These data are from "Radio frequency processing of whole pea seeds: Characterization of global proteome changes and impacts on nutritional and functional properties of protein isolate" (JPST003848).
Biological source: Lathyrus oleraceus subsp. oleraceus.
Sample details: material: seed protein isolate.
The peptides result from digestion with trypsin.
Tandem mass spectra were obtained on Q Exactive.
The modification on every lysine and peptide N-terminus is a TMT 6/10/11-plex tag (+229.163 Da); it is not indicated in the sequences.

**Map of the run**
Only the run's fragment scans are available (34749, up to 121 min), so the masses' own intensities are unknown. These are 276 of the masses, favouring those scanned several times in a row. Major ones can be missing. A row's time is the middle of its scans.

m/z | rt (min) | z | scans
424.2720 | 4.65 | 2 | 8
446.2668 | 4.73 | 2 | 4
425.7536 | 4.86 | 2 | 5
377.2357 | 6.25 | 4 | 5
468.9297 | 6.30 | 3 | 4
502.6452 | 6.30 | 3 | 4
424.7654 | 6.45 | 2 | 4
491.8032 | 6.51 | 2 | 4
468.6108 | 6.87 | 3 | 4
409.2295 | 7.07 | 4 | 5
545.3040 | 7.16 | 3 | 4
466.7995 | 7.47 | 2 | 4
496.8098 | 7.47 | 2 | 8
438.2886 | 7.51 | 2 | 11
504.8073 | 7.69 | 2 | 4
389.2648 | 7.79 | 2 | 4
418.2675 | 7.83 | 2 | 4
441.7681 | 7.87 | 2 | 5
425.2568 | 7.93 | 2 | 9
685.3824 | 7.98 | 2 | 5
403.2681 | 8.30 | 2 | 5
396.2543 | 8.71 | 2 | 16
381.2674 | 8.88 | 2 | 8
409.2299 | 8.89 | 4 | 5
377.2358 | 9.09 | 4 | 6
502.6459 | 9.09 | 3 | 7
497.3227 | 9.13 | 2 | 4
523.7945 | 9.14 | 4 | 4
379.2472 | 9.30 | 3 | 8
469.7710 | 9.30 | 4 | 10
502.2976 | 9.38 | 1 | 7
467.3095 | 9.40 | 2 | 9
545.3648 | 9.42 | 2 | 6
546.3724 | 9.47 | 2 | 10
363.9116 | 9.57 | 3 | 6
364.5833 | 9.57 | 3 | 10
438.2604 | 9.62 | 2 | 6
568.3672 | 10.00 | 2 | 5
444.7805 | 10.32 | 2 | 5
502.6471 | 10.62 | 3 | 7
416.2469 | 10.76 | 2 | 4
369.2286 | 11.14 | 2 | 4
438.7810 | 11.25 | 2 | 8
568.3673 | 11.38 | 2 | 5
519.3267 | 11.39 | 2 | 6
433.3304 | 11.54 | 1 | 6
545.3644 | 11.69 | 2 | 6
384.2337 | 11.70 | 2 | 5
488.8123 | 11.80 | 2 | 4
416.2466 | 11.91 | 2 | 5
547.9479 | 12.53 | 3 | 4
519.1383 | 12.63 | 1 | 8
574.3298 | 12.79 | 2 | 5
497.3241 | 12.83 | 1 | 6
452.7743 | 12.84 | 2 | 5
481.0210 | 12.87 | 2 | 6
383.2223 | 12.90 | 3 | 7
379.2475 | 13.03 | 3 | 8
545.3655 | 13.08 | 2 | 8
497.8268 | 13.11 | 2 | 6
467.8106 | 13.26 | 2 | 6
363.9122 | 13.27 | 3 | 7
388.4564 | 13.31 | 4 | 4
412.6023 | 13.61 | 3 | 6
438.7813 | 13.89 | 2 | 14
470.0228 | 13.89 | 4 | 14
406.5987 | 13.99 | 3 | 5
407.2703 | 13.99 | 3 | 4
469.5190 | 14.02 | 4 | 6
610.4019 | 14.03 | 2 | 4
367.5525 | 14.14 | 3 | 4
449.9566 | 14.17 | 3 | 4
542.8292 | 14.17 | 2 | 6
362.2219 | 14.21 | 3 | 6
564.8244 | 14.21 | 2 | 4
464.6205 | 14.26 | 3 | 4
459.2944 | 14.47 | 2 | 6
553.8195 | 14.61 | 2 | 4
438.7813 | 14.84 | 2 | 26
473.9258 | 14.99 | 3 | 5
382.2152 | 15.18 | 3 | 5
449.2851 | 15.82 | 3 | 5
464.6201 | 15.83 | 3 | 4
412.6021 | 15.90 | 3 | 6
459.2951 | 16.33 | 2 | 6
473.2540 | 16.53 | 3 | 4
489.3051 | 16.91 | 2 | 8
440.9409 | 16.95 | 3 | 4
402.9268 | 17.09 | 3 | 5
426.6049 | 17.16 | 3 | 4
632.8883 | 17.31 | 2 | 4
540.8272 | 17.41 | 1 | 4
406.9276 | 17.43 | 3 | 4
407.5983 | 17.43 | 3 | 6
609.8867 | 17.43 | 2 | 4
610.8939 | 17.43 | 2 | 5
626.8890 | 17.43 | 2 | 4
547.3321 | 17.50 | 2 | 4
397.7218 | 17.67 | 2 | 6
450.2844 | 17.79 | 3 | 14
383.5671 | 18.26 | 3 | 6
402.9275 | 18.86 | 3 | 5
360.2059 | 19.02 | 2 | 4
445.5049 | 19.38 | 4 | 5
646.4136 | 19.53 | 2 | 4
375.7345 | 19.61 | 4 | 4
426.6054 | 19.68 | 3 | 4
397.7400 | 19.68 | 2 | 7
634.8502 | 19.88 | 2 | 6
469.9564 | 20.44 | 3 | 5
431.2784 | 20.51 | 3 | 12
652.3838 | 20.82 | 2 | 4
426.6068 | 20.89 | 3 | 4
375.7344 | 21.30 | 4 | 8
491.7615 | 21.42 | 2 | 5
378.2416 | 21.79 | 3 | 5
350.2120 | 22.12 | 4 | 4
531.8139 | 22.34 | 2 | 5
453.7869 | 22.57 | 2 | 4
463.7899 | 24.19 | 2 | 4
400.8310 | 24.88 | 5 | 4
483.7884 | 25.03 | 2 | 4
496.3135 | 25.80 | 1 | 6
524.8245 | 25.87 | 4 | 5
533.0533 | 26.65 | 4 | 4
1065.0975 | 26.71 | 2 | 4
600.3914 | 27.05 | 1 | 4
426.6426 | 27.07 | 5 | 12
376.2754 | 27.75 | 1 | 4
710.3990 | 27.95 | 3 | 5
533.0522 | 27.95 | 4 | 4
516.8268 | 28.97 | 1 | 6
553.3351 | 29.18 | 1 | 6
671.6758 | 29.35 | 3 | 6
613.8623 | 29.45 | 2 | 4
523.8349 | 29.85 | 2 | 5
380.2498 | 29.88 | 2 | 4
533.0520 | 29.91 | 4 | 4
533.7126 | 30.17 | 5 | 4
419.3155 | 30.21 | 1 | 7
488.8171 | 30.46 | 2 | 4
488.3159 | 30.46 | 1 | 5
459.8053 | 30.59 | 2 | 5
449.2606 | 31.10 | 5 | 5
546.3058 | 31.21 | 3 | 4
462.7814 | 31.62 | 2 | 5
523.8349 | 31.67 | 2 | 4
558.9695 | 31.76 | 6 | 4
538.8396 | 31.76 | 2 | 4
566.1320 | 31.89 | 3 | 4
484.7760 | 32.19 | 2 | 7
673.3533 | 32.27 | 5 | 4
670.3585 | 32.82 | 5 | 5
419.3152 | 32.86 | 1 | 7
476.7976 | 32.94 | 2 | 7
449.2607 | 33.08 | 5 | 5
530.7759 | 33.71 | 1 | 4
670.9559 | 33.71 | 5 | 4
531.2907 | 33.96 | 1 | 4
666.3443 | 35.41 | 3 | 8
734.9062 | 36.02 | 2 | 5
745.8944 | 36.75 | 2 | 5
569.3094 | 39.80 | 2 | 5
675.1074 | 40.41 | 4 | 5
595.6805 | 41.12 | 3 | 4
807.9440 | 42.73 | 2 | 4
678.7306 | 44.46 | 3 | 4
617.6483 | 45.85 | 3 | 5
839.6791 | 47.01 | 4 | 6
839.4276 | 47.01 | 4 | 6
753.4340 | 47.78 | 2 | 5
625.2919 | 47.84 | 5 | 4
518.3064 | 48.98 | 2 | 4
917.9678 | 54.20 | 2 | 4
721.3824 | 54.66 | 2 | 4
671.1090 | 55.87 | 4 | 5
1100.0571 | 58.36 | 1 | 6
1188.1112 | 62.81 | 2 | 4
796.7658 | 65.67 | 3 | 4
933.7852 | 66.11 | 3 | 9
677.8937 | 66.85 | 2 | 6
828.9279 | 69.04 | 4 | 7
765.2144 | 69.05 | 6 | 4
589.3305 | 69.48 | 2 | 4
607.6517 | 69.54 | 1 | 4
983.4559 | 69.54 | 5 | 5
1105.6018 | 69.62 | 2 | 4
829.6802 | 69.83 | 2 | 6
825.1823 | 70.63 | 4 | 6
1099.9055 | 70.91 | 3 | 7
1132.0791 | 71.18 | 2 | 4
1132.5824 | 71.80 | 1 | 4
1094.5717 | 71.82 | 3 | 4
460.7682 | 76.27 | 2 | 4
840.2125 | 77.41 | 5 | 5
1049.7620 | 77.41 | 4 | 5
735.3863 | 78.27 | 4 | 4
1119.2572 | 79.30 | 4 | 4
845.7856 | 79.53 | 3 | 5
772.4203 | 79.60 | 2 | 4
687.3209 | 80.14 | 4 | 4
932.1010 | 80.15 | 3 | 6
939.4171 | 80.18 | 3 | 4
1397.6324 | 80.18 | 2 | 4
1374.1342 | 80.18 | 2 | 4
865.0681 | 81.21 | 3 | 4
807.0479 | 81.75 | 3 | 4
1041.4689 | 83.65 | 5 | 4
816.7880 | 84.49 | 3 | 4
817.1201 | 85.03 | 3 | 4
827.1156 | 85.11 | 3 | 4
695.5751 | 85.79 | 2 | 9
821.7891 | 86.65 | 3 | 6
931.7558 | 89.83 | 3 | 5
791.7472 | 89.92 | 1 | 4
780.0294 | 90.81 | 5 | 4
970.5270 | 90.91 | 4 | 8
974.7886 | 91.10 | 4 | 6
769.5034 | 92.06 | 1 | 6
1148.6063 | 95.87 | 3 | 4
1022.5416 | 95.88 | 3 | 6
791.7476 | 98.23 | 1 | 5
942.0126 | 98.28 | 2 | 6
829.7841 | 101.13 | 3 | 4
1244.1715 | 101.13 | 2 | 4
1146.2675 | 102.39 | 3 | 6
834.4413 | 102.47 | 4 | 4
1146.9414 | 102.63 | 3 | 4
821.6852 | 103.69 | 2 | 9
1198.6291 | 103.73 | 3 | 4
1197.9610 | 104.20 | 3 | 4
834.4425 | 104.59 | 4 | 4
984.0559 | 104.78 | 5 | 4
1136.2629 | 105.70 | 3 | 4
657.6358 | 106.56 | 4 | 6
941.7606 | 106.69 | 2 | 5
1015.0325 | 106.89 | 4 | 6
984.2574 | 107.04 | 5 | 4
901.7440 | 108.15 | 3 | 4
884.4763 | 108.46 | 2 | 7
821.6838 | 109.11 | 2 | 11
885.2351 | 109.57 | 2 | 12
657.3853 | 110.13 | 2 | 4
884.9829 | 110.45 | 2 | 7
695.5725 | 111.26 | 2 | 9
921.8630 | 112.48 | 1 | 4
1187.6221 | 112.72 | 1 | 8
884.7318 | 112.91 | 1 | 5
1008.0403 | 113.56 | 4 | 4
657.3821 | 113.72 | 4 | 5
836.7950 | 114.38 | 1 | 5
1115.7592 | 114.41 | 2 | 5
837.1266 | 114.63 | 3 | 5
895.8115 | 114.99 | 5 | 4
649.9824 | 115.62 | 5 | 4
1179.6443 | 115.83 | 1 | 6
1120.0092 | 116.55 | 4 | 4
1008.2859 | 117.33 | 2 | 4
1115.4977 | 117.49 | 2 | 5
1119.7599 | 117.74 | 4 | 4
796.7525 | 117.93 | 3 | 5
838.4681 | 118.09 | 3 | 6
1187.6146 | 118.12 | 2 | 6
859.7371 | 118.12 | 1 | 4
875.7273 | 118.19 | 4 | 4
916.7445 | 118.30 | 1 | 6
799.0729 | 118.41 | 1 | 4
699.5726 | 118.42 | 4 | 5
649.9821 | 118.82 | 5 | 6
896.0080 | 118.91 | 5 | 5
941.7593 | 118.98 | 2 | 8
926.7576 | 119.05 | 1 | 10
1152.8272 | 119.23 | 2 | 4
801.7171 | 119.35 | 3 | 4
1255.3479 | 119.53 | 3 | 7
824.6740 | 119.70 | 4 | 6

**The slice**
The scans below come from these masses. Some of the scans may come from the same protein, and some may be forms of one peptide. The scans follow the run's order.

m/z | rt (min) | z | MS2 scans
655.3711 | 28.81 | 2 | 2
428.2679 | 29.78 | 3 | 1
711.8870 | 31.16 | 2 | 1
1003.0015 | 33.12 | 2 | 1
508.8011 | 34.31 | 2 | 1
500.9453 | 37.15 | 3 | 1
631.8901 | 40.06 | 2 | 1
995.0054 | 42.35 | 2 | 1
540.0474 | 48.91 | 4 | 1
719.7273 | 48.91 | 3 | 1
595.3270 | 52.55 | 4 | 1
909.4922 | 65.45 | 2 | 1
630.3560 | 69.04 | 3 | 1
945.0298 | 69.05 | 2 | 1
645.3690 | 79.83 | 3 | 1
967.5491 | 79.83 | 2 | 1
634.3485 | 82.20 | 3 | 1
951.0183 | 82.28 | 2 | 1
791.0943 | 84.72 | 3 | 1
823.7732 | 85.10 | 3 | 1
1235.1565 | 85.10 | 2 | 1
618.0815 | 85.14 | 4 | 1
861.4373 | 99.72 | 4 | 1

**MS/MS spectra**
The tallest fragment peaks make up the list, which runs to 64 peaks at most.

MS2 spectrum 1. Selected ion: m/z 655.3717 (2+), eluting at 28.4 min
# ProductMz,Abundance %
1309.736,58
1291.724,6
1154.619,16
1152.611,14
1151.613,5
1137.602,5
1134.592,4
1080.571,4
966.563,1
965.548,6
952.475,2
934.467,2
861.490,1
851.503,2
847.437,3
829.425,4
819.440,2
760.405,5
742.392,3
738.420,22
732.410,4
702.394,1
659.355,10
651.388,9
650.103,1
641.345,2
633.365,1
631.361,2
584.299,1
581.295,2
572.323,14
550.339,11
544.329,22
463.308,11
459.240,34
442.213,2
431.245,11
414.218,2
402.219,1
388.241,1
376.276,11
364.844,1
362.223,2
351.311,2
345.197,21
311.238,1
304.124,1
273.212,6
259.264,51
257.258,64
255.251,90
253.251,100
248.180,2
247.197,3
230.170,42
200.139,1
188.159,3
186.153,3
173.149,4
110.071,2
Peak identities: 376.276: y1 +K, 463.308: y2 +S, 550.339: y3 +S, 651.388: y4 +T, 738.420: y5 +S, 851.503: y6 +I, 965.548: y7 +N, 345.197: b1 +D, 459.240: b2 +N, 572.323: b3 +I, 659.355: b4 +S, 760.405: b5 +T, 847.437: b6 +S, 934.467: b7 +S, 442.213: b2-NH3, 641.345: b4-H2O, 742.392: b5-H2O, 829.425: b6-H2O, 431.245: a2, 544.329: a3, 631.361: a4, 732.410: a5, 819.440: a6, 1309.736: precursor, 230.170: tag ion
Best candidate: DNISTSSK
ID confidence: firm
Other contenders: nothing close
Source protein: C2.6 protein (C2.6, Q0WX62)

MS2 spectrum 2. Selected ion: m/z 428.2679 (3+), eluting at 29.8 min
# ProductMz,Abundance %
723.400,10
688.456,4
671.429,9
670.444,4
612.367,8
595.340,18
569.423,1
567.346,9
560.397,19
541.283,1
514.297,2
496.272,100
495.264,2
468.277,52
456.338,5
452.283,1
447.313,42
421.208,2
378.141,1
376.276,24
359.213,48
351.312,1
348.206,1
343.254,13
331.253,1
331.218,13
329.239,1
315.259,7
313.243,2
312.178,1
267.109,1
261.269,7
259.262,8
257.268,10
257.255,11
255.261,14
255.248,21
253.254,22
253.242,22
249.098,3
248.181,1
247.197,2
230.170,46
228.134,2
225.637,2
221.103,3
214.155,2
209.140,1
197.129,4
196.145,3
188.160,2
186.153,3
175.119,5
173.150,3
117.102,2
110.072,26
Peak identities: 376.276: y1 +K, 447.313: y2 +A, 560.397: y3 +L, 688.456: y4 +Q, 359.213: b1 +E, 496.272: b2 +H, 595.340: b3 +V, 723.400: b4 +Q, 670.444: y4-H2O, 671.429: y4-NH3, 331.218: a1, 468.277: a2, 567.346: a3, 228.134: int VQ, 110.072: imm(H), 230.170: tag ion
Best candidate: EHVQLAK
ID confidence: firm
Other contenders: nothing close
Source protein: Tr-type G domain-containing protein (KIW84_070137, A0A9D4VGN8)

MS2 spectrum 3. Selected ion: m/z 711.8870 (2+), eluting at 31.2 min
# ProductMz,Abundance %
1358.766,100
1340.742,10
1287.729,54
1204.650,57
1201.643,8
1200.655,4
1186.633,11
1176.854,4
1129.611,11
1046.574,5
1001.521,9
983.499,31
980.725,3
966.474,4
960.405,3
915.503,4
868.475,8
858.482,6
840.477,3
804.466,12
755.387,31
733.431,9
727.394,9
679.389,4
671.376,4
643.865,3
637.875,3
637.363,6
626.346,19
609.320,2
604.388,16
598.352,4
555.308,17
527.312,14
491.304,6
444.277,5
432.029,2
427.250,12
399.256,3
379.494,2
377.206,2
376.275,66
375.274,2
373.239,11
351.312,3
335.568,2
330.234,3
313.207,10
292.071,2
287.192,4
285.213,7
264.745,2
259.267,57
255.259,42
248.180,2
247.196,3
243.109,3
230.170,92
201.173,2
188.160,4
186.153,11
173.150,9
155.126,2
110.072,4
Peak identities: 376.275: y1 +K, 491.304: y2 +D, 604.388: y3 +L, 733.431: y4 +E, 804.466: y5 +A, 1046.574: y7 +NQ, 377.206: b1 +M[+15.9949], 915.503: y6-NH3, 427.250: b2-CH4SO, 555.308: b3-CH4SO, 626.346: b4-CH4SO, 755.387: b5-CH4SO, 868.475: b6-CH4SO, 983.499: b7-CH4SO, 230.170: tag ion
Best candidate: M[+15.9949]NQAELDK
ID confidence: good
Other contenders: nothing close
Source protein: Uncharacterized protein (KIW84_032351, A0A9D4XUM7)

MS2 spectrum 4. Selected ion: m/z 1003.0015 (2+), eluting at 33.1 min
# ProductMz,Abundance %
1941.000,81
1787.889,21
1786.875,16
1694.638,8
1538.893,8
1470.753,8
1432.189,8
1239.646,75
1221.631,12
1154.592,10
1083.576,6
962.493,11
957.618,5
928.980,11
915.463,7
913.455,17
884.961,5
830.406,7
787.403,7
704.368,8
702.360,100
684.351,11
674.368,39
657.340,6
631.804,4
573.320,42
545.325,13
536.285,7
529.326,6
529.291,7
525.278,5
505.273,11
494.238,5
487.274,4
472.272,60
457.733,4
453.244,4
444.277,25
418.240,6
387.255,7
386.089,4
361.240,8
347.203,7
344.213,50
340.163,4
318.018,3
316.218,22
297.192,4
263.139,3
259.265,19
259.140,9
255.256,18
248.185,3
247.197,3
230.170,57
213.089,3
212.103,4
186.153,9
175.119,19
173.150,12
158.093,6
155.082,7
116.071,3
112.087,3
Peak identities: 175.119: y1 +R, 347.203: y3 +AT, 418.240: y4 +A, 505.273: y5 +S, 704.368: y7 +AQ, 344.213: b1 +N, 472.272: b2 +Q, 573.320: b3 +T, 702.360: b4 +E, 913.455: b7 +PGG, 1154.592: b10 +LGA, 158.093: y1-NH3, 259.140: y2-NH3, 787.403: y8-CH4SO, 915.463: y10-CH4SO, 1239.646: y14-CH4SO, 684.351: b4-H2O, 316.218: a1, 444.277: a2, 545.325: a3, 674.368: a4, 155.082: int PG, 212.103: int PGG, 453.244: int PGGLGA, 112.087: imm(R-NH3), 230.170: tag ion
Best candidate: NQTEPGGLGAM[+15.9949]AQSAATR
ID confidence: firm
Other contenders: nothing close
Source protein: SMP domain-containing protein (KIW84_061671, A0A9D4W4V1)

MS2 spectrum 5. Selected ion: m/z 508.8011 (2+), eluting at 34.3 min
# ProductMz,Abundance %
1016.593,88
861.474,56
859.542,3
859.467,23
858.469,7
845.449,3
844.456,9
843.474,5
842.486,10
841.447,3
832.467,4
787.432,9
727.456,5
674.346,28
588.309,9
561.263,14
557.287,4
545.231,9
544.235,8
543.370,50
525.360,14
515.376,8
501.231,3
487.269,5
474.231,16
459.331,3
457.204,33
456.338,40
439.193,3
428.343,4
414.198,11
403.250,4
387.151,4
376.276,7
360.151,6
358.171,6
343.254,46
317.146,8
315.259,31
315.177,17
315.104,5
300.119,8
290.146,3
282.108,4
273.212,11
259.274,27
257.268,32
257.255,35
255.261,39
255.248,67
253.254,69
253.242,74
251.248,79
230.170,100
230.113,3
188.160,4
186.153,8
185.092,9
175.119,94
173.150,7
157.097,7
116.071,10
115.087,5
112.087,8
Peak identities: 175.119: y1 +R, 290.146: y2 +D, 474.231: y4 +PS, 561.263: y5 +S, 674.346: y6 +L, 343.254: b1 +I, 456.338: b2 +L, 543.370: b3 +S, 727.456: b5 +PS, 842.486: b6 +D, 360.151: y3-NH3, 457.204: y4-NH3, 544.235: y5-NH3, 525.360: b3-H2O, 315.259: a1, 428.343: a2, 515.376: a3, 1016.593: precursor, 282.108: int PSD-H2O, 300.119: int PSD, 387.151: int SPSD, 112.087: imm(R-NH3), 230.170: tag ion
Best candidate: ILSPSDR
ID confidence: fair
Other contenders: LLSPSDR (speculative)
Source protein: Aminopeptidase (KIW84_051242, A0A9D4WJM1)

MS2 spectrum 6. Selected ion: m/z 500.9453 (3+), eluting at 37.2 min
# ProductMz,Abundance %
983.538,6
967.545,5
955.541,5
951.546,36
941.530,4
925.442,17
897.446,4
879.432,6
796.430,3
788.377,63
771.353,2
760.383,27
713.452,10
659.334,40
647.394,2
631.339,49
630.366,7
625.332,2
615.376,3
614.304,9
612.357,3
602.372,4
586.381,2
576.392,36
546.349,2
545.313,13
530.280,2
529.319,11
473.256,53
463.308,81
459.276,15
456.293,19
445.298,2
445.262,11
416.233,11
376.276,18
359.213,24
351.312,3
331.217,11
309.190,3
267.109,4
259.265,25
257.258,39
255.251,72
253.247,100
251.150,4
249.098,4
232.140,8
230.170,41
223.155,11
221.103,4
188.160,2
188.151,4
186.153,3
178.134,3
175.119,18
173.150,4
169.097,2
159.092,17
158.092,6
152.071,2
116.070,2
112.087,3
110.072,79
Peak identities: 376.276: y1 +K, 463.308: y2 +S, 576.392: y3 +I, 713.452: y4 +H, 359.213: b1 +E, 473.256: b2 +N, 659.334: b3 +W, 788.377: b4 +E, 925.442: b5 +H, 445.298: y2-H2O, 223.155: y2-H2O 2+, 771.353: b4-NH3, 331.217: a1, 445.262: a2, 631.339: a3, 760.383: a4, 897.446: a5, 249.098: int EH-H2O, 251.150: int HI, 267.109: int EH, 110.072: imm(H), 159.092: imm(W), 230.170: tag ion
Best candidate: ENWEHISK
ID confidence: firm
Other contenders: nothing close
Source protein: Aminopeptidase (KIW84_051242, A0A9D4WJM1)

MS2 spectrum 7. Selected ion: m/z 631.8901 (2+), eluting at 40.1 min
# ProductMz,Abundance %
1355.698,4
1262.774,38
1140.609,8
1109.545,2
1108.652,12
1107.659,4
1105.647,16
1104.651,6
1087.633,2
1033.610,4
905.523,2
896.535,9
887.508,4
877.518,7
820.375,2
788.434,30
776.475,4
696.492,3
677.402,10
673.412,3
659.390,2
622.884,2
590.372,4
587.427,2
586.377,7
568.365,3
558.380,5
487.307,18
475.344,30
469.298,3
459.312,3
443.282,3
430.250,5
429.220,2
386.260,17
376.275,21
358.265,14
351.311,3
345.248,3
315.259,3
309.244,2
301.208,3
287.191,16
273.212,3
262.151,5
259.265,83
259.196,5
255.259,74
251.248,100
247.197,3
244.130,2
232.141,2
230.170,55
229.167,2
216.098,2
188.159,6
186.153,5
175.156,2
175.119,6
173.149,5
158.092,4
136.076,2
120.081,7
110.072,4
Peak identities: 376.275: y1 +K, 475.344: y2 +V, 590.372: y3 +D, 677.402: y4 +S, 776.475: y5 +V, 877.518: y6 +T, 287.191: b1 +G, 386.260: b2 +V, 487.307: b3 +T, 586.377: b4 +V, 673.412: b5 +S, 788.434: b6 +D, 887.508: b7 +V, 659.390: y4-H2O, 469.298: b3-H2O, 568.365: b4-H2O, 259.196: a1, 358.265: a2, 459.312: a3, 558.380: a4, 622.884: precursor-H2O 2+, 1262.774: precursor, 230.170: tag ion
Best candidate: GVTVSDVK
ID confidence: firm
Other contenders: nothing close
Source protein: Beta-galactosidase (KIW84_030866, A0A9D4XTJ1)

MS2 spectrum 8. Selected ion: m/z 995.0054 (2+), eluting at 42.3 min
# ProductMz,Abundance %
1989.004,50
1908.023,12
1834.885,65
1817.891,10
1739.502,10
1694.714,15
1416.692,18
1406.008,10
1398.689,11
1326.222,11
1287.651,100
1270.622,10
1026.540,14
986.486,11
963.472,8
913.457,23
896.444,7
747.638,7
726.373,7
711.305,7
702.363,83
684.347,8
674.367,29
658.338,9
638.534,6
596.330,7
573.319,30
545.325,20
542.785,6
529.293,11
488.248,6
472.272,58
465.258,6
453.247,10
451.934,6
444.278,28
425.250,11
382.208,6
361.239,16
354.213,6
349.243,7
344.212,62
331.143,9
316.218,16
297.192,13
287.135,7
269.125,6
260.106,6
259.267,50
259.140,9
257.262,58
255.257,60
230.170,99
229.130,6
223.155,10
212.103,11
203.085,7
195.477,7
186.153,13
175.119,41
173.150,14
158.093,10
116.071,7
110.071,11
Against scan 4, this peptide measures about 15.99 Da lighter. Shared peaks include that scan's b1, b2, b3, b4, b7 and y1.
Peak identities: 175.119: y1 +R, 963.472: y10, 1287.651: y14, 1416.692: y15 +E, 344.212: b1 +N, 472.272: b2 +Q, 573.319: b3 +T, 702.363: b4 +E, 913.457: b7 +PGG, 1026.540: b8 +L, 158.093: y1-NH3, 259.140: y2-NH3, 488.248: y5-NH3, 1270.622: y14-NH3, 1398.689: y15-H2O, 684.347: b4-H2O, 316.218: a1, 444.278: a2, 545.325: a3, 674.367: a4, 986.486: precursor-NH3 2+, 1989.004: precursor, 203.085: int AM, 212.103: int PGG, 260.106: int GAM, 269.125: int AQS-H2O, 287.135: int AQS, 331.143: int MAQ, 382.208: int PGGLG, 453.247: int PGGLGA, 230.170: tag ion
Best candidate: NQTEPGGLGAMAQSAATR
ID confidence: good
Other contenders: nothing close
Source protein: SMP domain-containing protein (KIW84_061671, A0A9D4W4V1)

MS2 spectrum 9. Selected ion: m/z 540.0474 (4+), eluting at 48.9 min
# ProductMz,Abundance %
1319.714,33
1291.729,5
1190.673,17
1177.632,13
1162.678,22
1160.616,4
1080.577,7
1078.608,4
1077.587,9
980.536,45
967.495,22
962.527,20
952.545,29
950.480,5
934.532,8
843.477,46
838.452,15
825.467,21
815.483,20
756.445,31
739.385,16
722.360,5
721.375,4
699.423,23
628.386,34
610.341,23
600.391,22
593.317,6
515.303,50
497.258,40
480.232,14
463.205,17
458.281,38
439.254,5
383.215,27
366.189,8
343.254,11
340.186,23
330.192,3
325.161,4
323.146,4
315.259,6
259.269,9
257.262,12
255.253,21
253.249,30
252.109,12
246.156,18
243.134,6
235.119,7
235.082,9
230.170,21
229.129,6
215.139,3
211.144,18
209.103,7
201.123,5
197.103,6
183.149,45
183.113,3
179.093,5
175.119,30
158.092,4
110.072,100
Peak identities: 175.119: y1 +R, 246.156: y2 +A, 383.215: y3 +H, 497.258: y4 +N, 610.341: y5 +I, 739.385: y6 +E, 838.452: y7 +V, 967.495: y8 +E, 1080.577: y9 +I, 1177.632: y10 +P, 343.254: b1 +L, 458.281: b2 +D, 515.303: b3 +G, 628.386: b4 +L, 699.423: b5 +A, 756.445: b6 +G, 843.477: b7 +S, 980.536: b8 +H, 1077.587: b9 +P, 1190.673: b10 +I, 1319.714: b11 +E, 158.092: y1-NH3, 229.129: y2-NH3, 366.189: y3-NH3, 480.232: y4-NH3, 593.317: y5-NH3, 721.375: y6-H2O, 722.360: y6-NH3, 1160.616: y10-NH3, 825.467: b7-H2O, 962.527: b8-H2O, 315.259: a1, 600.391: a4, 815.483: a7, 952.545: a8, 1162.678: a10, 183.149: int PI-CO, 209.103: int HA, 211.144: int PI, 215.139: int IE-CO, 235.119: int HP, 243.134: int IE, 252.109: int NH, 323.146: int NHA, 340.186: int PIE, 439.254: int PIEV, 110.072: imm(H), 230.170: tag ion
Best candidate: LDGLAGSHPIEVEINHAR
ID confidence: firm
Other contenders: nothing close
Source protein: Aminopeptidase (KIW84_051242, A0A9D4WJM1)

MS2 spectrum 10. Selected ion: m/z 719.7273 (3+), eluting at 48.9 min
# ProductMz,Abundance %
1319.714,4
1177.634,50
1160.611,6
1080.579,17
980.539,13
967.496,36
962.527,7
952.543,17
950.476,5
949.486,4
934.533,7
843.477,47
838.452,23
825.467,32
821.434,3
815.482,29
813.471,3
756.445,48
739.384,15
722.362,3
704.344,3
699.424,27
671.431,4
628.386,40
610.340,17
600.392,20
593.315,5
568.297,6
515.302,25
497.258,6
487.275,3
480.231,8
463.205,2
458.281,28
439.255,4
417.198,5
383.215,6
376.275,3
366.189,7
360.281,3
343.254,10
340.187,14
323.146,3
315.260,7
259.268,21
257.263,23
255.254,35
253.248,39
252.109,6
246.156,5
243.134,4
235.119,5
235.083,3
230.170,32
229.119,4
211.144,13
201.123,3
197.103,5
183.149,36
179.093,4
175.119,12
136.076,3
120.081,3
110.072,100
Same neutral mass as scan 9, at another charge and at about the same time. Recurring here: scan 9's y3, y4, y5, y6, y7, y8, y9 and y10.
Peak identities: 175.119: y1 +R, 246.156: y2 +A, 383.215: y3 +H, 497.258: y4 +N, 610.340: y5 +I, 739.384: y6 +E, 838.452: y7 +V, 967.496: y8 +E, 1080.579: y9 +I, 1177.634: y10 +P, 343.254: b1 +L, 458.281: b2 +D, 515.302: b3 +G, 628.386: b4 +L, 699.424: b5 +A, 756.445: b6 +G, 843.477: b7 +S, 980.539: b8 +H, 1319.714: b11 +PIE, 366.189: y3-NH3, 480.231: y4-NH3, 593.315: y5-NH3, 722.362: y6-NH3, 821.434: y7-NH3, 949.486: y8-H2O, 950.476: y8-NH3, 1160.611: y10-NH3, 825.467: b7-H2O, 962.527: b8-H2O, 315.260: a1, 600.392: a4, 671.431: a5, 815.482: a7, 952.543: a8, 183.149: int PI-CO, 201.123: int EV-CO, 211.144: int PI, 229.119: int EV, 235.119: int HP, 243.134: int IE, 252.109: int NH, 323.146: int NHA, 340.187: int PIE, 439.255: int PIEV, 568.297: int PIEVE, 110.072: imm(H), 230.170: tag ion
Best candidate: LDGLAGSHPIEVEINHAR
ID confidence: firm
Other contenders: nothing close
Source protein: Aminopeptidase (KIW84_051242, A0A9D4WJM1)

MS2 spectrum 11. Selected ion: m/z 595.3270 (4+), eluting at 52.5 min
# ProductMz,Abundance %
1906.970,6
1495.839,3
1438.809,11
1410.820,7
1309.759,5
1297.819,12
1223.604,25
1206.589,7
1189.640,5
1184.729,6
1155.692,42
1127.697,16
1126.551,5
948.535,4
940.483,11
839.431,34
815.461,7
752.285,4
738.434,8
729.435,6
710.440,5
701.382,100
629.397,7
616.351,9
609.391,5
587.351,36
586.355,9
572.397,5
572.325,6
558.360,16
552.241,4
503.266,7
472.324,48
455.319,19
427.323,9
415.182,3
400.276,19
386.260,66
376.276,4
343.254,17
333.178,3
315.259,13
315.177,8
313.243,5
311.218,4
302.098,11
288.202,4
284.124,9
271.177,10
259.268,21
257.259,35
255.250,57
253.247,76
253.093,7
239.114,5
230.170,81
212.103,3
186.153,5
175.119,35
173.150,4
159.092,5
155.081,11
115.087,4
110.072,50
Peak identities: 175.119: y1 +R, 288.202: y2 +L, 472.324: y4 +AL, 587.351: y5 +D, 839.431: y7 +HD, 940.483: y8 +T, 1126.551: y10 +GE, 1223.604: y11 +P, 343.254: b1 +L, 400.276: b2 +G, 586.355: b3 +W, 701.382: b4 +D, 1155.692: b6 +PK, 1309.759: b8 +PG, 1438.809: b9 +E, 1906.970: b13, 271.177: y2-NH3, 315.259: a1, 558.360: a3, 1127.697: a6, 1410.820: a9, 1189.640: precursor 2+, 155.081: int PG, 239.114: int TH, 253.093: int HD, 284.124: int PGE, 302.098: int DDA, 415.182: int DDAL, 427.323: int PK-CO, 455.319: int PK, 609.391: int PKPG, 738.434: int PKPGE, 110.072: imm(H), 159.092: imm(W), 230.170: tag ion
Best candidate: LGWDPKPGETHDDALLR
ID confidence: fair
Other contenders: IGWDPKPGETHDDALLR (speculative)
Source protein: Aminopeptidase (KIW84_051242, A0A9D4WJM1)

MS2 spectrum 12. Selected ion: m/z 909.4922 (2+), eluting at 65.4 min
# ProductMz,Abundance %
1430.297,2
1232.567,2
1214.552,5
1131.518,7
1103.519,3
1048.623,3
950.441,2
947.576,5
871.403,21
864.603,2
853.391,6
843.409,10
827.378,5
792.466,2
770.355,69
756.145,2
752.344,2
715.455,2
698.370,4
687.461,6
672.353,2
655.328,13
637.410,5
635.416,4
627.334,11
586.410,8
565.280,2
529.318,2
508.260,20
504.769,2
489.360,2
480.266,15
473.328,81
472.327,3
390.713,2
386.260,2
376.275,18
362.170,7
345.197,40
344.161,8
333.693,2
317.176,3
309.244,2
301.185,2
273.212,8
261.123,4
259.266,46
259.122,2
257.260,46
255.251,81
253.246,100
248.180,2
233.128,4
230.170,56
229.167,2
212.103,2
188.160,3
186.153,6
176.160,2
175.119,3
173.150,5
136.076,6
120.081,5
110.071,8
Peak identities: 376.275: y1 +K, 473.328: y2 +P, 586.410: y3 +L, 687.461: y4 +T, 947.576: y6 +PY, 1048.623: y7 +T, 345.197: b1 +D, 508.260: b2 +Y, 655.328: b3 +F, 770.355: b4 +D, 871.403: b5 +T, 1131.518: b7 +PY, 1232.567: b8 +T, 752.344: b4-H2O, 853.391: b5-H2O, 950.441: b6-H2O, 1214.552: b8-H2O, 480.266: a2, 627.334: a3, 843.409: a5, 1103.519: a7, 233.128: int PY-CO, 261.123: int PY, 344.161: int TPY-H2O, 362.170: int TPY, 120.081: imm(F), 136.076: imm(Y), 230.170: tag ion
Best candidate: DYFDTPYTLPK
ID confidence: firm
Other contenders: nothing close
Source protein: Aminopeptidase (KIW84_051242, A0A9D4WJM1)

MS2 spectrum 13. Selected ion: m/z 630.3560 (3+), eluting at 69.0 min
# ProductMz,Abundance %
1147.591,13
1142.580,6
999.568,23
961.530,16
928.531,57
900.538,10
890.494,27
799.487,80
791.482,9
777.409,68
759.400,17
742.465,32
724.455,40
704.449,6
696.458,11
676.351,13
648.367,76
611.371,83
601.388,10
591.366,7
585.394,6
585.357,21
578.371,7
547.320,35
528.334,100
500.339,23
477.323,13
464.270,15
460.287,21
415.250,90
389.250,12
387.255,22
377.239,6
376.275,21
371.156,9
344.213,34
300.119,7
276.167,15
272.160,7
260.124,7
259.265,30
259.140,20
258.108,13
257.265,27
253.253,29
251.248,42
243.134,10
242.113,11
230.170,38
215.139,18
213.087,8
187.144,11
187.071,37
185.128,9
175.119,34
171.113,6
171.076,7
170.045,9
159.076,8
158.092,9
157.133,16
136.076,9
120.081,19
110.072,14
Peak identities: 175.119: y1 +R, 276.167: y2 +T, 389.250: y3 +L, 460.287: y4 +A, 547.320: y5 +S, 648.367: y6 +T, 777.409: y7 +E, 890.494: y8 +L, 961.530: y9 +A, 1147.591: y11 +GE, 344.213: b1 +N, 415.250: b2 +A, 528.334: b3 +I, 742.465: b5 +TI, 799.487: b6 +G, 928.531: b7 +E, 999.568: b8 +A, 158.092: y1-NH3, 259.140: y2-NH3, 759.400: y7-H2O, 611.371: b4-H2O, 724.455: b5-H2O, 387.255: a2, 500.339: a3, 900.538: a7, 157.133: int AI-CO, 159.076: int SA, 171.113: int IG, 185.128: int AI, 187.071: int GE, 187.144: int IT-CO, 215.139: int IT, 242.113: int TSA-H2O, 243.134: int LE, 258.108: int GEA, 260.124: int TSA, 272.160: int TIG, 230.170: tag ion
Best candidate: NAITIGEALETSALTR
ID confidence: firm
Other contenders: nothing close
Source protein: SMP domain-containing protein (KIW84_061671, A0A9D4W4V1)

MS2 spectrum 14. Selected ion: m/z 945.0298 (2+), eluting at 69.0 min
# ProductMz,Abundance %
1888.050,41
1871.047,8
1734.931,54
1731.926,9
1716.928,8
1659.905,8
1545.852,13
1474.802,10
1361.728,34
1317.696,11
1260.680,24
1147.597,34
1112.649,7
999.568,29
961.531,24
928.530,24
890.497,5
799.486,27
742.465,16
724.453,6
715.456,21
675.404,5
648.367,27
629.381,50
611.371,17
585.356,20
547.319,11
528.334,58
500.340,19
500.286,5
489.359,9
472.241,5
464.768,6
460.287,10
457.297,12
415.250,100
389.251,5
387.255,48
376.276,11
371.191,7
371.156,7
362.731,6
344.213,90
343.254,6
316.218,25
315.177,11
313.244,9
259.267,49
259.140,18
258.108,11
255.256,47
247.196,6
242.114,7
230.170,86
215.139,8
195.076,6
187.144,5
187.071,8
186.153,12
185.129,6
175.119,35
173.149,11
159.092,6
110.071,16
Same neutral mass as scan 13, in a different charge state and at about the same time. Recurring here: that scan's y1, y3, y4, y5, y6, y8, y9 and y11.
Peak identities: 175.119: y1 +R, 389.251: y3 +LT, 460.287: y4 +A, 547.319: y5 +S, 648.367: y6 +T, 890.497: y8 +LE, 961.531: y9 +A, 1147.597: y11 +GE, 1260.680: y12 +I, 1361.728: y13 +T, 1474.802: y14 +I, 1545.852: y15 +A, 344.213: b1 +N, 415.250: b2 +A, 528.334: b3 +I, 629.381: b4 +T, 742.465: b5 +I, 799.486: b6 +G, 928.530: b7 +E, 999.568: b8 +A, 1112.649: b9 +L, 259.140: y2-NH3, 611.371: b4-H2O, 724.453: b5-H2O, 316.218: a1, 387.255: a2, 500.340: a3, 185.129: int AI, 187.071: int GE, 187.144: int IT-CO, 215.139: int IT, 258.108: int GEA, 371.191: int IGEA, 230.170: tag ion
Best candidate: NAITIGEALETSALTR
ID confidence: firm
Other contenders: nothing close
Source protein: SMP domain-containing protein (KIW84_061671, A0A9D4W4V1)

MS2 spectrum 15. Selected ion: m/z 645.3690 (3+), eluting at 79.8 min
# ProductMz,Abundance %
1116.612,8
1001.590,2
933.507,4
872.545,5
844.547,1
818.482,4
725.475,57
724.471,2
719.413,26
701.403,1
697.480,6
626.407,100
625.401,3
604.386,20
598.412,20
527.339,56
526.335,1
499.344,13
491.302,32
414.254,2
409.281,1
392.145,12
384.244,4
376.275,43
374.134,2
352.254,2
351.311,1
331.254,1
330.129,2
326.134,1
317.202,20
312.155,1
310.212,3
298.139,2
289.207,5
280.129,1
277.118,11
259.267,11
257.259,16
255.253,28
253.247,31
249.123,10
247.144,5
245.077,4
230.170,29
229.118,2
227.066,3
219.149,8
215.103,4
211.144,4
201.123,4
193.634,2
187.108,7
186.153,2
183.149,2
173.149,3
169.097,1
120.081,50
Peak identities: 376.275: y1 +K, 491.302: y2 +D, 604.386: y3 +L, 719.413: y4 +D, 818.482: y5 +V, 933.507: y6 +D, 317.202: b1 +S, 414.254: b2 +P, 527.339: b3 +L, 626.407: b4 +V, 725.475: b5 +V, 872.545: b6 +F, 1001.590: b7 +E, 1116.612: b8 +D, 701.403: y4-H2O, 289.207: a1, 499.344: a3, 598.412: a4, 697.480: a5, 844.547: a6, 183.149: int PL-CO, 187.108: int DV-CO, 201.123: int DL-CO, 211.144: int PL, 215.103: int DV, 219.149: int VF-CO, 227.066: int ED-H2O, 229.118: int DL, 245.077: int ED, 247.144: int VF, 249.123: int FE-CO, 277.118: int FE, 310.212: int PLV, 330.129: int DVD, 374.134: int FED-H2O, 392.145: int FED, 409.281: int PLVV, 120.081: imm(F), 230.170: tag ion
Best candidate: SPLVVFEDVDLDK
ID confidence: good
Other contenders: nothing close
Source protein: Aminoaldehyde dehydrogenase 2, peroxisomal (AMADH2, Q93YB2) (or a close relative)

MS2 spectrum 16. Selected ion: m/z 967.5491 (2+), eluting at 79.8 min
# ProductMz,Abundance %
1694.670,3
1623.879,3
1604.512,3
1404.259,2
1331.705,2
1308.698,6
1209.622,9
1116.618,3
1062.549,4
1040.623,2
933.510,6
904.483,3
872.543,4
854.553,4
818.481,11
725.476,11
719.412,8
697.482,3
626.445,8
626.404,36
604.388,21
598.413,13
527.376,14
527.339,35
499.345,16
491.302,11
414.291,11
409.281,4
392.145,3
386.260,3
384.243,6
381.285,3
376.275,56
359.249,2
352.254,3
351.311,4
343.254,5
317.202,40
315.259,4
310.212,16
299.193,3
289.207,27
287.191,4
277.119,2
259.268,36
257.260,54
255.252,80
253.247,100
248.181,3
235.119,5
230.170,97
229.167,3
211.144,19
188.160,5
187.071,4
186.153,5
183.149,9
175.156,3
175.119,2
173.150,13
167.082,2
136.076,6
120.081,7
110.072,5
The same neutral mass as scan 15, at another charge and at about the same time. Shared peaks include that scan's b6, b8, y1, y2, y3, y4, y5 and y6.
Peak identities: 376.275: y1 +K, 491.302: y2 +D, 604.388: y3 +L, 719.412: y4 +D, 818.481: y5 +V, 933.510: y6 +D, 1062.549: y7 +E, 1209.622: y8 +F, 1308.698: y9 +V, 317.202: b1 +S, 527.339: b3 +PL, 626.404: b4 +V, 725.476: b5 +V, 872.543: b6 +F, 1116.618: b8 +ED, 359.249: y1-NH3, 289.207: a1, 386.260: a2, 499.345: a3, 598.413: a4, 697.482: a5, 310.212: int PLV, 392.145: int FED, 409.281: int PLVV, 120.081: imm(F), 230.170: tag ion
Best candidate: SPLVVFEDVDLDK
ID confidence: good
Other contenders: nothing close
Source protein: Aminoaldehyde dehydrogenase 2, peroxisomal (AMADH2, Q93YB2) (or a close relative)

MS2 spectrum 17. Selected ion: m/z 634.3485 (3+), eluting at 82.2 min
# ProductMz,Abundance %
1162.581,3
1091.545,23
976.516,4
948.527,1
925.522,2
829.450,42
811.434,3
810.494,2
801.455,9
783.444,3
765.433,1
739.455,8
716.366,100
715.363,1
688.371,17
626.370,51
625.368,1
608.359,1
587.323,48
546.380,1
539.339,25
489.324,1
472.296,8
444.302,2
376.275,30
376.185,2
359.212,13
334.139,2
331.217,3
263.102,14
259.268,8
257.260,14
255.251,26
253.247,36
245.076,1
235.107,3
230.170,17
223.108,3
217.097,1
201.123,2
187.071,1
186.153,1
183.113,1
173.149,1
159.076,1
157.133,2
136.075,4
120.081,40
Peak identities: 376.275: y1 +K, 539.339: y2 +Y, 626.370: y3 +S, 739.455: y4 +I, 810.494: y5 +A, 925.522: y6 +D, 359.212: b1 +E, 472.296: b2 +I, 587.323: b3 +D, 716.366: b4 +E, 829.450: b5 +I, 976.516: b6 +F, 1091.545: b7 +D, 1162.581: b8 +A, 608.359: y3-H2O, 811.434: b5-H2O, 331.217: a1, 444.302: a2, 688.371: a4, 801.455: a5, 948.527: a6, 159.076: int DA-CO, 183.113: int IS-H2O, 187.071: int DA, 201.123: int IS, 235.107: int FD-CO, 245.076: int DE, 263.102: int FD, 334.139: int FDA, 376.185: int IFD, 120.081: imm(F), 136.075: imm(Y), 230.170: tag ion
Best candidate: EIDEIFDAISYK
ID confidence: firm
Other contenders: nothing close
Source protein: Aminopeptidase (KIW84_051242, A0A9D4WJM1)

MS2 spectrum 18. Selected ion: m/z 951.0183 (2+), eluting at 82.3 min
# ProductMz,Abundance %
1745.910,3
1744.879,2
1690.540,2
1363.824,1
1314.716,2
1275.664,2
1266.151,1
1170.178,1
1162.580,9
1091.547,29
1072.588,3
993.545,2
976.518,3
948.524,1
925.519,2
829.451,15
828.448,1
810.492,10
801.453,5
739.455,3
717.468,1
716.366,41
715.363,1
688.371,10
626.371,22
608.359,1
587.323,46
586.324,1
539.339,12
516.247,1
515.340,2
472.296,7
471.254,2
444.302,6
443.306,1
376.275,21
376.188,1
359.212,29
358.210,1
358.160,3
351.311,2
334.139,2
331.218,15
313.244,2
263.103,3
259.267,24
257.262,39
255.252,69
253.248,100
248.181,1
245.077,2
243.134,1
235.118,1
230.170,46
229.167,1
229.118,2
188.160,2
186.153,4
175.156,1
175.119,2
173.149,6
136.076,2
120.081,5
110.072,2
The same neutral mass as scan 17, at another charge and at about the same time. The peaks in common include that scan's b7, b8, y1, y2, y3, y4, y5 and y6.
Peak identities: 376.275: y1 +K, 539.339: y2 +Y, 626.371: y3 +S, 739.455: y4 +I, 810.492: y5 +A, 925.519: y6 +D, 1072.588: y7 +F, 1314.716: y9 +EI, 359.212: b1 +E, 472.296: b2 +I, 587.323: b3 +D, 716.366: b4 +E, 829.451: b5 +I, 976.518: b6 +F, 1091.547: b7 +D, 1162.580: b8 +A, 1275.664: b9 +I, 608.359: y3-H2O, 331.218: a1, 444.302: a2, 688.371: a4, 801.453: a5, 948.524: a6, 229.118: int ID, 243.134: int EI, 245.077: int DE, 263.103: int FD, 334.139: int FDA, 358.160: int IDE, 376.188: int IFD, 120.081: imm(F), 136.076: imm(Y), 230.170: tag ion
Best candidate: EIDEIFDAISYK
ID confidence: firm
Other contenders: nothing close
Source protein: Aminopeptidase (KIW84_051242, A0A9D4WJM1)

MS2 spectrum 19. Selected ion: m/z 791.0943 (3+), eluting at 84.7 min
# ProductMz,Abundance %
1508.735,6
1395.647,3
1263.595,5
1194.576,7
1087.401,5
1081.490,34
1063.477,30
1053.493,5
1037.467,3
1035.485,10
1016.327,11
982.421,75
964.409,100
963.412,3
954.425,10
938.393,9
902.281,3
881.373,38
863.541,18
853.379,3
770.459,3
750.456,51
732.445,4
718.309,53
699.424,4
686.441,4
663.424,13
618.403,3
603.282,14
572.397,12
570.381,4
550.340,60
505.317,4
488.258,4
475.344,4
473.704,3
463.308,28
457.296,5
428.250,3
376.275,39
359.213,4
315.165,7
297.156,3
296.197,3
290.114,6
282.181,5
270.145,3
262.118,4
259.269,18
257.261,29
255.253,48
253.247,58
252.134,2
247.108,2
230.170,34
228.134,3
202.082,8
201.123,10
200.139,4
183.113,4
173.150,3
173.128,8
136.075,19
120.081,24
Peak identities: 376.275: y1 +K, 463.308: y2 +S, 550.340: y3 +S, 663.424: y4 +I, 750.456: y5 +S, 863.541: y6 +I, 359.213: b1 +E, 488.258: b2 +E, 603.282: b3 +D, 718.309: b4 +D, 881.373: b5 +Y, 982.421: b6 +T, 1081.490: b7 +V, 1194.576: b8 +L, 1395.647: b10 +SN, 1508.735: b11 +L, 732.445: y5-H2O, 964.409: b6-H2O, 1063.477: b7-H2O, 1263.595: b9-H2O, 853.379: a5, 954.425: a6, 1053.493: a7, 173.128: int TV-CO, 183.113: int TV-H2O, 200.139: int NL-CO, 201.123: int TV, 202.082: int SN, 228.134: int NL, 297.156: int LSN-H2O, 315.165: int LSN, 428.250: int LSNL, 136.075: imm(Y), 230.170: tag ion
Best candidate: EEDDYTVLSNLISISSK
ID confidence: firm
Other contenders: nothing close
Source protein: Aminopeptidase (KIW84_051242, A0A9D4WJM1)
Likely co-fragmented peptide: NILEASFNTDYEEIEK, 3+, precursor 791.75. Ions: 457.296: b2, 505.317: y2, 570.381: b3, 618.403: y3, 699.424: b4, 770.459: b5

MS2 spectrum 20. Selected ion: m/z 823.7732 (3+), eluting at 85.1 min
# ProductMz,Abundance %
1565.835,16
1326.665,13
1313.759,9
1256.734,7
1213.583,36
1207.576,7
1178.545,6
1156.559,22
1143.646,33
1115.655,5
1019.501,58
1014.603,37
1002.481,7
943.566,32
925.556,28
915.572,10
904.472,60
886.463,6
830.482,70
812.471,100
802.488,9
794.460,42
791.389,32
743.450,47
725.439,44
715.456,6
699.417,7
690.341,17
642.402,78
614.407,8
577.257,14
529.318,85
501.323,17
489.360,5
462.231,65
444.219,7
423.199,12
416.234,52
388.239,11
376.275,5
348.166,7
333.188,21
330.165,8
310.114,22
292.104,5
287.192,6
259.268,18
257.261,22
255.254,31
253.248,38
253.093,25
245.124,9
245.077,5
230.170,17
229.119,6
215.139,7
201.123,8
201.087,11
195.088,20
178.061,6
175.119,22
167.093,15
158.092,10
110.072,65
Peak identities: 175.119: y1 +R, 333.188: y3 +AS, 462.231: y4 +E, 577.257: y5 +D, 690.341: y6 +L, 791.389: y7 +T, 904.472: y8 +L, 1019.501: y9 +D, 1156.559: y10 +H, 1213.583: y11 +G, 1326.665: y12 +L, 287.192: b1 +G, 416.234: b2 +E, 529.318: b3 +I, 642.402: b4 +L, 743.450: b5 +T, 830.482: b6 +S, 943.566: b7 +L, 1014.603: b8 +A, 1143.646: b9 +E, 1256.734: b10 +L, 1313.759: b11 +G, 1565.835: b13 +HD, 158.092: y1-NH3, 245.124: y2-NH3, 444.219: y4-H2O, 886.463: y8-H2O, 1002.481: y9-NH3, 725.439: b5-H2O, 812.471: b6-H2O, 925.556: b7-H2O, 388.239: a2, 501.323: a3, 614.407: a4, 715.456: a5, 802.488: a6, 915.572: a7, 1115.655: a9, 167.093: int GH-CO, 195.088: int GH, 201.087: int AE, 201.123: int SL, 215.139: int LT, 229.119: int DL, 245.077: int DE, 253.093: int HD, 310.114: int GHD, 330.165: int DLT, 423.199: int LGHD, 110.072: imm(H), 230.170: tag ion
Best candidate: GEILTSLAELGHDLTLDEASR
ID confidence: firm
Other contenders: nothing close
Source protein: Aminopeptidase (KIW84_051242, A0A9D4WJM1)

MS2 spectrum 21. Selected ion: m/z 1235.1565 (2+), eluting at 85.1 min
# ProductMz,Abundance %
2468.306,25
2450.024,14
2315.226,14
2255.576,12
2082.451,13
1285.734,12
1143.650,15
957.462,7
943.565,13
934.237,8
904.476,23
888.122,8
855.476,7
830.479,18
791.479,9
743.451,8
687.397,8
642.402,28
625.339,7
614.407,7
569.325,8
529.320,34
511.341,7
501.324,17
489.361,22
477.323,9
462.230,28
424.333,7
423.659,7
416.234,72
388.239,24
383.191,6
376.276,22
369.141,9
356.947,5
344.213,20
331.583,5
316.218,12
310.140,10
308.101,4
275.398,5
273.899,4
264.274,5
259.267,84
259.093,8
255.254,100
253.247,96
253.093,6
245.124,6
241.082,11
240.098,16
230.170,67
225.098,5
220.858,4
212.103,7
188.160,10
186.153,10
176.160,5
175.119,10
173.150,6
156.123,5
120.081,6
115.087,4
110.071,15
Same neutral mass as scan 20, at another charge and at about the same time. Shared peaks include scan 20's b4, b5, b6, b7, b9, y1, y4 and y8.
Peak identities: 175.119: y1 +R, 462.230: y4 +EAS, 904.476: y8, 416.234: b2 +GE, 529.320: b3 +I, 642.402: b4 +L, 743.451: b5 +T, 830.479: b6 +S, 943.565: b7 +L, 1143.650: b9 +AE, 245.124: y2-NH3, 388.239: a2, 501.324: a3, 614.407: a4, 110.071: imm(H), 230.170: tag ion
Best candidate: GEILTSLAELGHDLTLDEASR
ID confidence: firm
Other contenders: nothing close
Source protein: Aminopeptidase (KIW84_051242, A0A9D4WJM1)

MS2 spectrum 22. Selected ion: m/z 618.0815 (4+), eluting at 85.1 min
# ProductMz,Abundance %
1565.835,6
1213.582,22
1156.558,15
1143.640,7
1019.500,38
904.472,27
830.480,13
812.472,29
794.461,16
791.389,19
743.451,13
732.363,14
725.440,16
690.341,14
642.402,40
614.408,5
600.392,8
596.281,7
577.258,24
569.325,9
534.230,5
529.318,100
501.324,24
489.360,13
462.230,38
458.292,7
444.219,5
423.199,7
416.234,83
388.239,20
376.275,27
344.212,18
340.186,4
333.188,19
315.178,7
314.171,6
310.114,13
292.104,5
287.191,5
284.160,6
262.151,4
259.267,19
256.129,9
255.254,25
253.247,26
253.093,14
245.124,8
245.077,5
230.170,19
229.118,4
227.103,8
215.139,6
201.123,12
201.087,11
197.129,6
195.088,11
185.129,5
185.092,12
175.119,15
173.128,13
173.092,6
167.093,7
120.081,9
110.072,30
Same neutral mass as scan 20, at another charge and at about the same time. The peaks in common include scan 20's y4, y5, y6, y7, y8, y9, y10 and y11.
Peak identities: 175.119: y1 +R, 262.151: y2 +S, 333.188: y3 +A, 462.230: y4 +E, 577.258: y5 +D, 690.341: y6 +L, 791.389: y7 +T, 904.472: y8 +L, 1019.500: y9 +D, 1156.558: y10 +H, 1213.582: y11 +G, 287.191: b1 +G, 416.234: b2 +E, 529.318: b3 +I, 642.402: b4 +L, 743.451: b5 +T, 830.480: b6 +S, 1143.640: b9 +LAE, 1565.835: b13, 245.124: y2-NH3, 315.178: y3-H2O, 444.219: y4-H2O, 725.440: b5-H2O, 812.472: b6-H2O, 388.239: a2, 501.324: a3, 614.408: a4, 167.093: int GH-CO, 173.092: int AE-CO, 173.128: int SL-CO, 185.129: int LA, 195.088: int GH, 197.129: int LT-H2O, 201.087: int AE, 201.123: int SL, 215.139: int LT, 229.118: int DL, 245.077: int DE, 253.093: int HD, 310.114: int GHD, 314.171: int LAE, 423.199: int LGHD, 110.072: imm(H), 230.170: tag ion
Best candidate: GEILTSLAELGHDLTLDEASR
ID confidence: firm
Other contenders: nothing close
Source protein: Aminopeptidase (KIW84_051242, A0A9D4WJM1)

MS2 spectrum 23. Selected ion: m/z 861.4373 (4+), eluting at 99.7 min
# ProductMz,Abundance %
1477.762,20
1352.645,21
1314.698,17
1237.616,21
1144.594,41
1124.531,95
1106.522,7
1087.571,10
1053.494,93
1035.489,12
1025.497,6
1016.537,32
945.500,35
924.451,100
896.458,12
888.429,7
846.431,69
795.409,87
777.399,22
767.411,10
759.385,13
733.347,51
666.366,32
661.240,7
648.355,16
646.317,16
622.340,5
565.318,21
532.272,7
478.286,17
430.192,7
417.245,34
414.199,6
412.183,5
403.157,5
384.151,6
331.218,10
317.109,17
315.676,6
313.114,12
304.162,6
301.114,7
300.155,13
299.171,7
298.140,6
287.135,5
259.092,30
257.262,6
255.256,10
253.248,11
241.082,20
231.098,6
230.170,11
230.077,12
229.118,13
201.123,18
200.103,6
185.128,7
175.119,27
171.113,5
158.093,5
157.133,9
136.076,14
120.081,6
Peak identities: 175.119: y1 +R, 304.162: y2 +E, 417.245: y3 +L, 532.272: y4 +D, 646.317: y5 +N, 733.347: y6 +S, 846.431: y7 +I, 945.500: y8 +V, 1016.537: y9 +A, 1087.571: y10 +A, 1144.594: y11 +G, 1314.698: y13 +GL, 1477.762: y14 +Y, 331.218: b1 +T, 478.286: b2 +F, 565.318: b3 +S, 666.366: b4 +T, 795.409: b5 +E, 924.451: b6 +E, 1053.494: b7 +E, 1124.531: b8 +A, 1237.616: b9 +I, 1352.645: b10 +D, 158.093: y1-NH3, 287.135: y2-NH3, 648.355: b4-H2O, 777.399: b5-H2O, 1035.489: b7-H2O, 1106.522: b8-H2O, 767.411: a5, 896.458: a6, 1025.497: a7, 157.133: int AI-CO, 171.113: int GL, 185.128: int AI, 200.103: int GAA, 201.123: int TV, 229.118: int ID, 230.077: int ND, 231.098: int TE, 241.082: int EE-H2O, 259.092: int EE, 299.171: int LAN, 300.155: int AID, 301.114: int AND, 317.109: int SND, 414.199: int DLAN, 430.192: int NDTV, 120.081: imm(F), 136.076: imm(Y), 230.170: tag ion
Best candidate: TFSTEEEAIDLANDTVYGLGAAVISNDLER
ID confidence: firm
Other contenders: nothing close
Source protein: Aminoaldehyde dehydrogenase 2, peroxisomal (AMADH2, Q93YB2)

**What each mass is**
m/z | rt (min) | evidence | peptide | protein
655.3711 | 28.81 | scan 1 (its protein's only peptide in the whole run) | DNISTSSK | C2.6 (rests on one peptide)
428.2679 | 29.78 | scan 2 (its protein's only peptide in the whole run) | EHVQLAK | Tr-type G domain-containing protein (A0A9D4VGN8) (rests on one peptide)
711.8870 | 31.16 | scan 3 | M[+15.9949]NQAELDK | Uncharacterized protein (A0A9D4XUM7)
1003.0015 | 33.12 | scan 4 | NQTEPGGLGAM[+15.9949]AQSAATR | SMP domain-containing protein (A0A9D4W4V1)
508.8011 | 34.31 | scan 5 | ILSPSDR (I or L uncertain) | Aminopeptidase (A0A9D4WJM1)
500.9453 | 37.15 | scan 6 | ENWEHISK | Aminopeptidase (A0A9D4WJM1)
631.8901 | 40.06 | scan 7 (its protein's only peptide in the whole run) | GVTVSDVK | Beta-galactosidase (A0A9D4XTJ1) (rests on one peptide)
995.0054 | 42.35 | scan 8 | NQTEPGGLGAMAQSAATR | SMP domain-containing protein (A0A9D4W4V1)
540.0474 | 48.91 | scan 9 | LDGLAGSHPIEVEINHAR | Aminopeptidase (A0A9D4WJM1)
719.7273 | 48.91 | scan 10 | LDGLAGSHPIEVEINHAR | Aminopeptidase (A0A9D4WJM1)
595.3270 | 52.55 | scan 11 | LGWDPKPGETHDDALLR (I or L uncertain) | Aminopeptidase (A0A9D4WJM1)
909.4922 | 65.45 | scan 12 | DYFDTPYTLPK | Aminopeptidase (A0A9D4WJM1)
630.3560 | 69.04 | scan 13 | NAITIGEALETSALTR | SMP domain-containing protein (A0A9D4W4V1)
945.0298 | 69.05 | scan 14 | NAITIGEALETSALTR | SMP domain-containing protein (A0A9D4W4V1)
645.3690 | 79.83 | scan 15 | SPLVVFEDVDLDK | AMADH2 (or a close relative)
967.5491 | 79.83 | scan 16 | SPLVVFEDVDLDK | AMADH2 (or a close relative)
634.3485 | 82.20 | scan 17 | EIDEIFDAISYK | Aminopeptidase (A0A9D4WJM1)
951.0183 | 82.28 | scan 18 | EIDEIFDAISYK | Aminopeptidase (A0A9D4WJM1)
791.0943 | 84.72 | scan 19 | EEDDYTVLSNLISISSK | Aminopeptidase (A0A9D4WJM1)
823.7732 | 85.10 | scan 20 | GEILTSLAELGHDLTLDEASR | Aminopeptidase (A0A9D4WJM1)
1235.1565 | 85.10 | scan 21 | GEILTSLAELGHDLTLDEASR | Aminopeptidase (A0A9D4WJM1)
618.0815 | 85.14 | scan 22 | GEILTSLAELGHDLTLDEASR | Aminopeptidase (A0A9D4WJM1)
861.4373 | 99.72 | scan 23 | TFSTEEEAIDLANDTVYGLGAAVISNDLER | AMADH2

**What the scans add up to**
- Scans 4, 8, 13 and 14: 2 peptides of SMP domain-containing protein (KIW84_061671, A0A9D4W4V1). These scans cover residues 32-47 and 72-89 of its 161 residues.
- Scans 5, 6, 9, 10, 11, 12, 17, 18, 19, 20, 21 and 22: 8 peptides of Aminopeptidase (KIW84_051242, A0A9D4WJM1). These scans cover residues 301-311, 416-445, 613-619, 649-665, 696-733 and 840-847 of its 926 residues.
- Scans 15, 16 and 23: 2 peptides of Aminoaldehyde dehydrogenase 2, peroxisomal (AMADH2, Q93YB2). These scans cover residues 265-277 and 403-432 of its 503 residues. 1 of the peptides could also come from a close relative.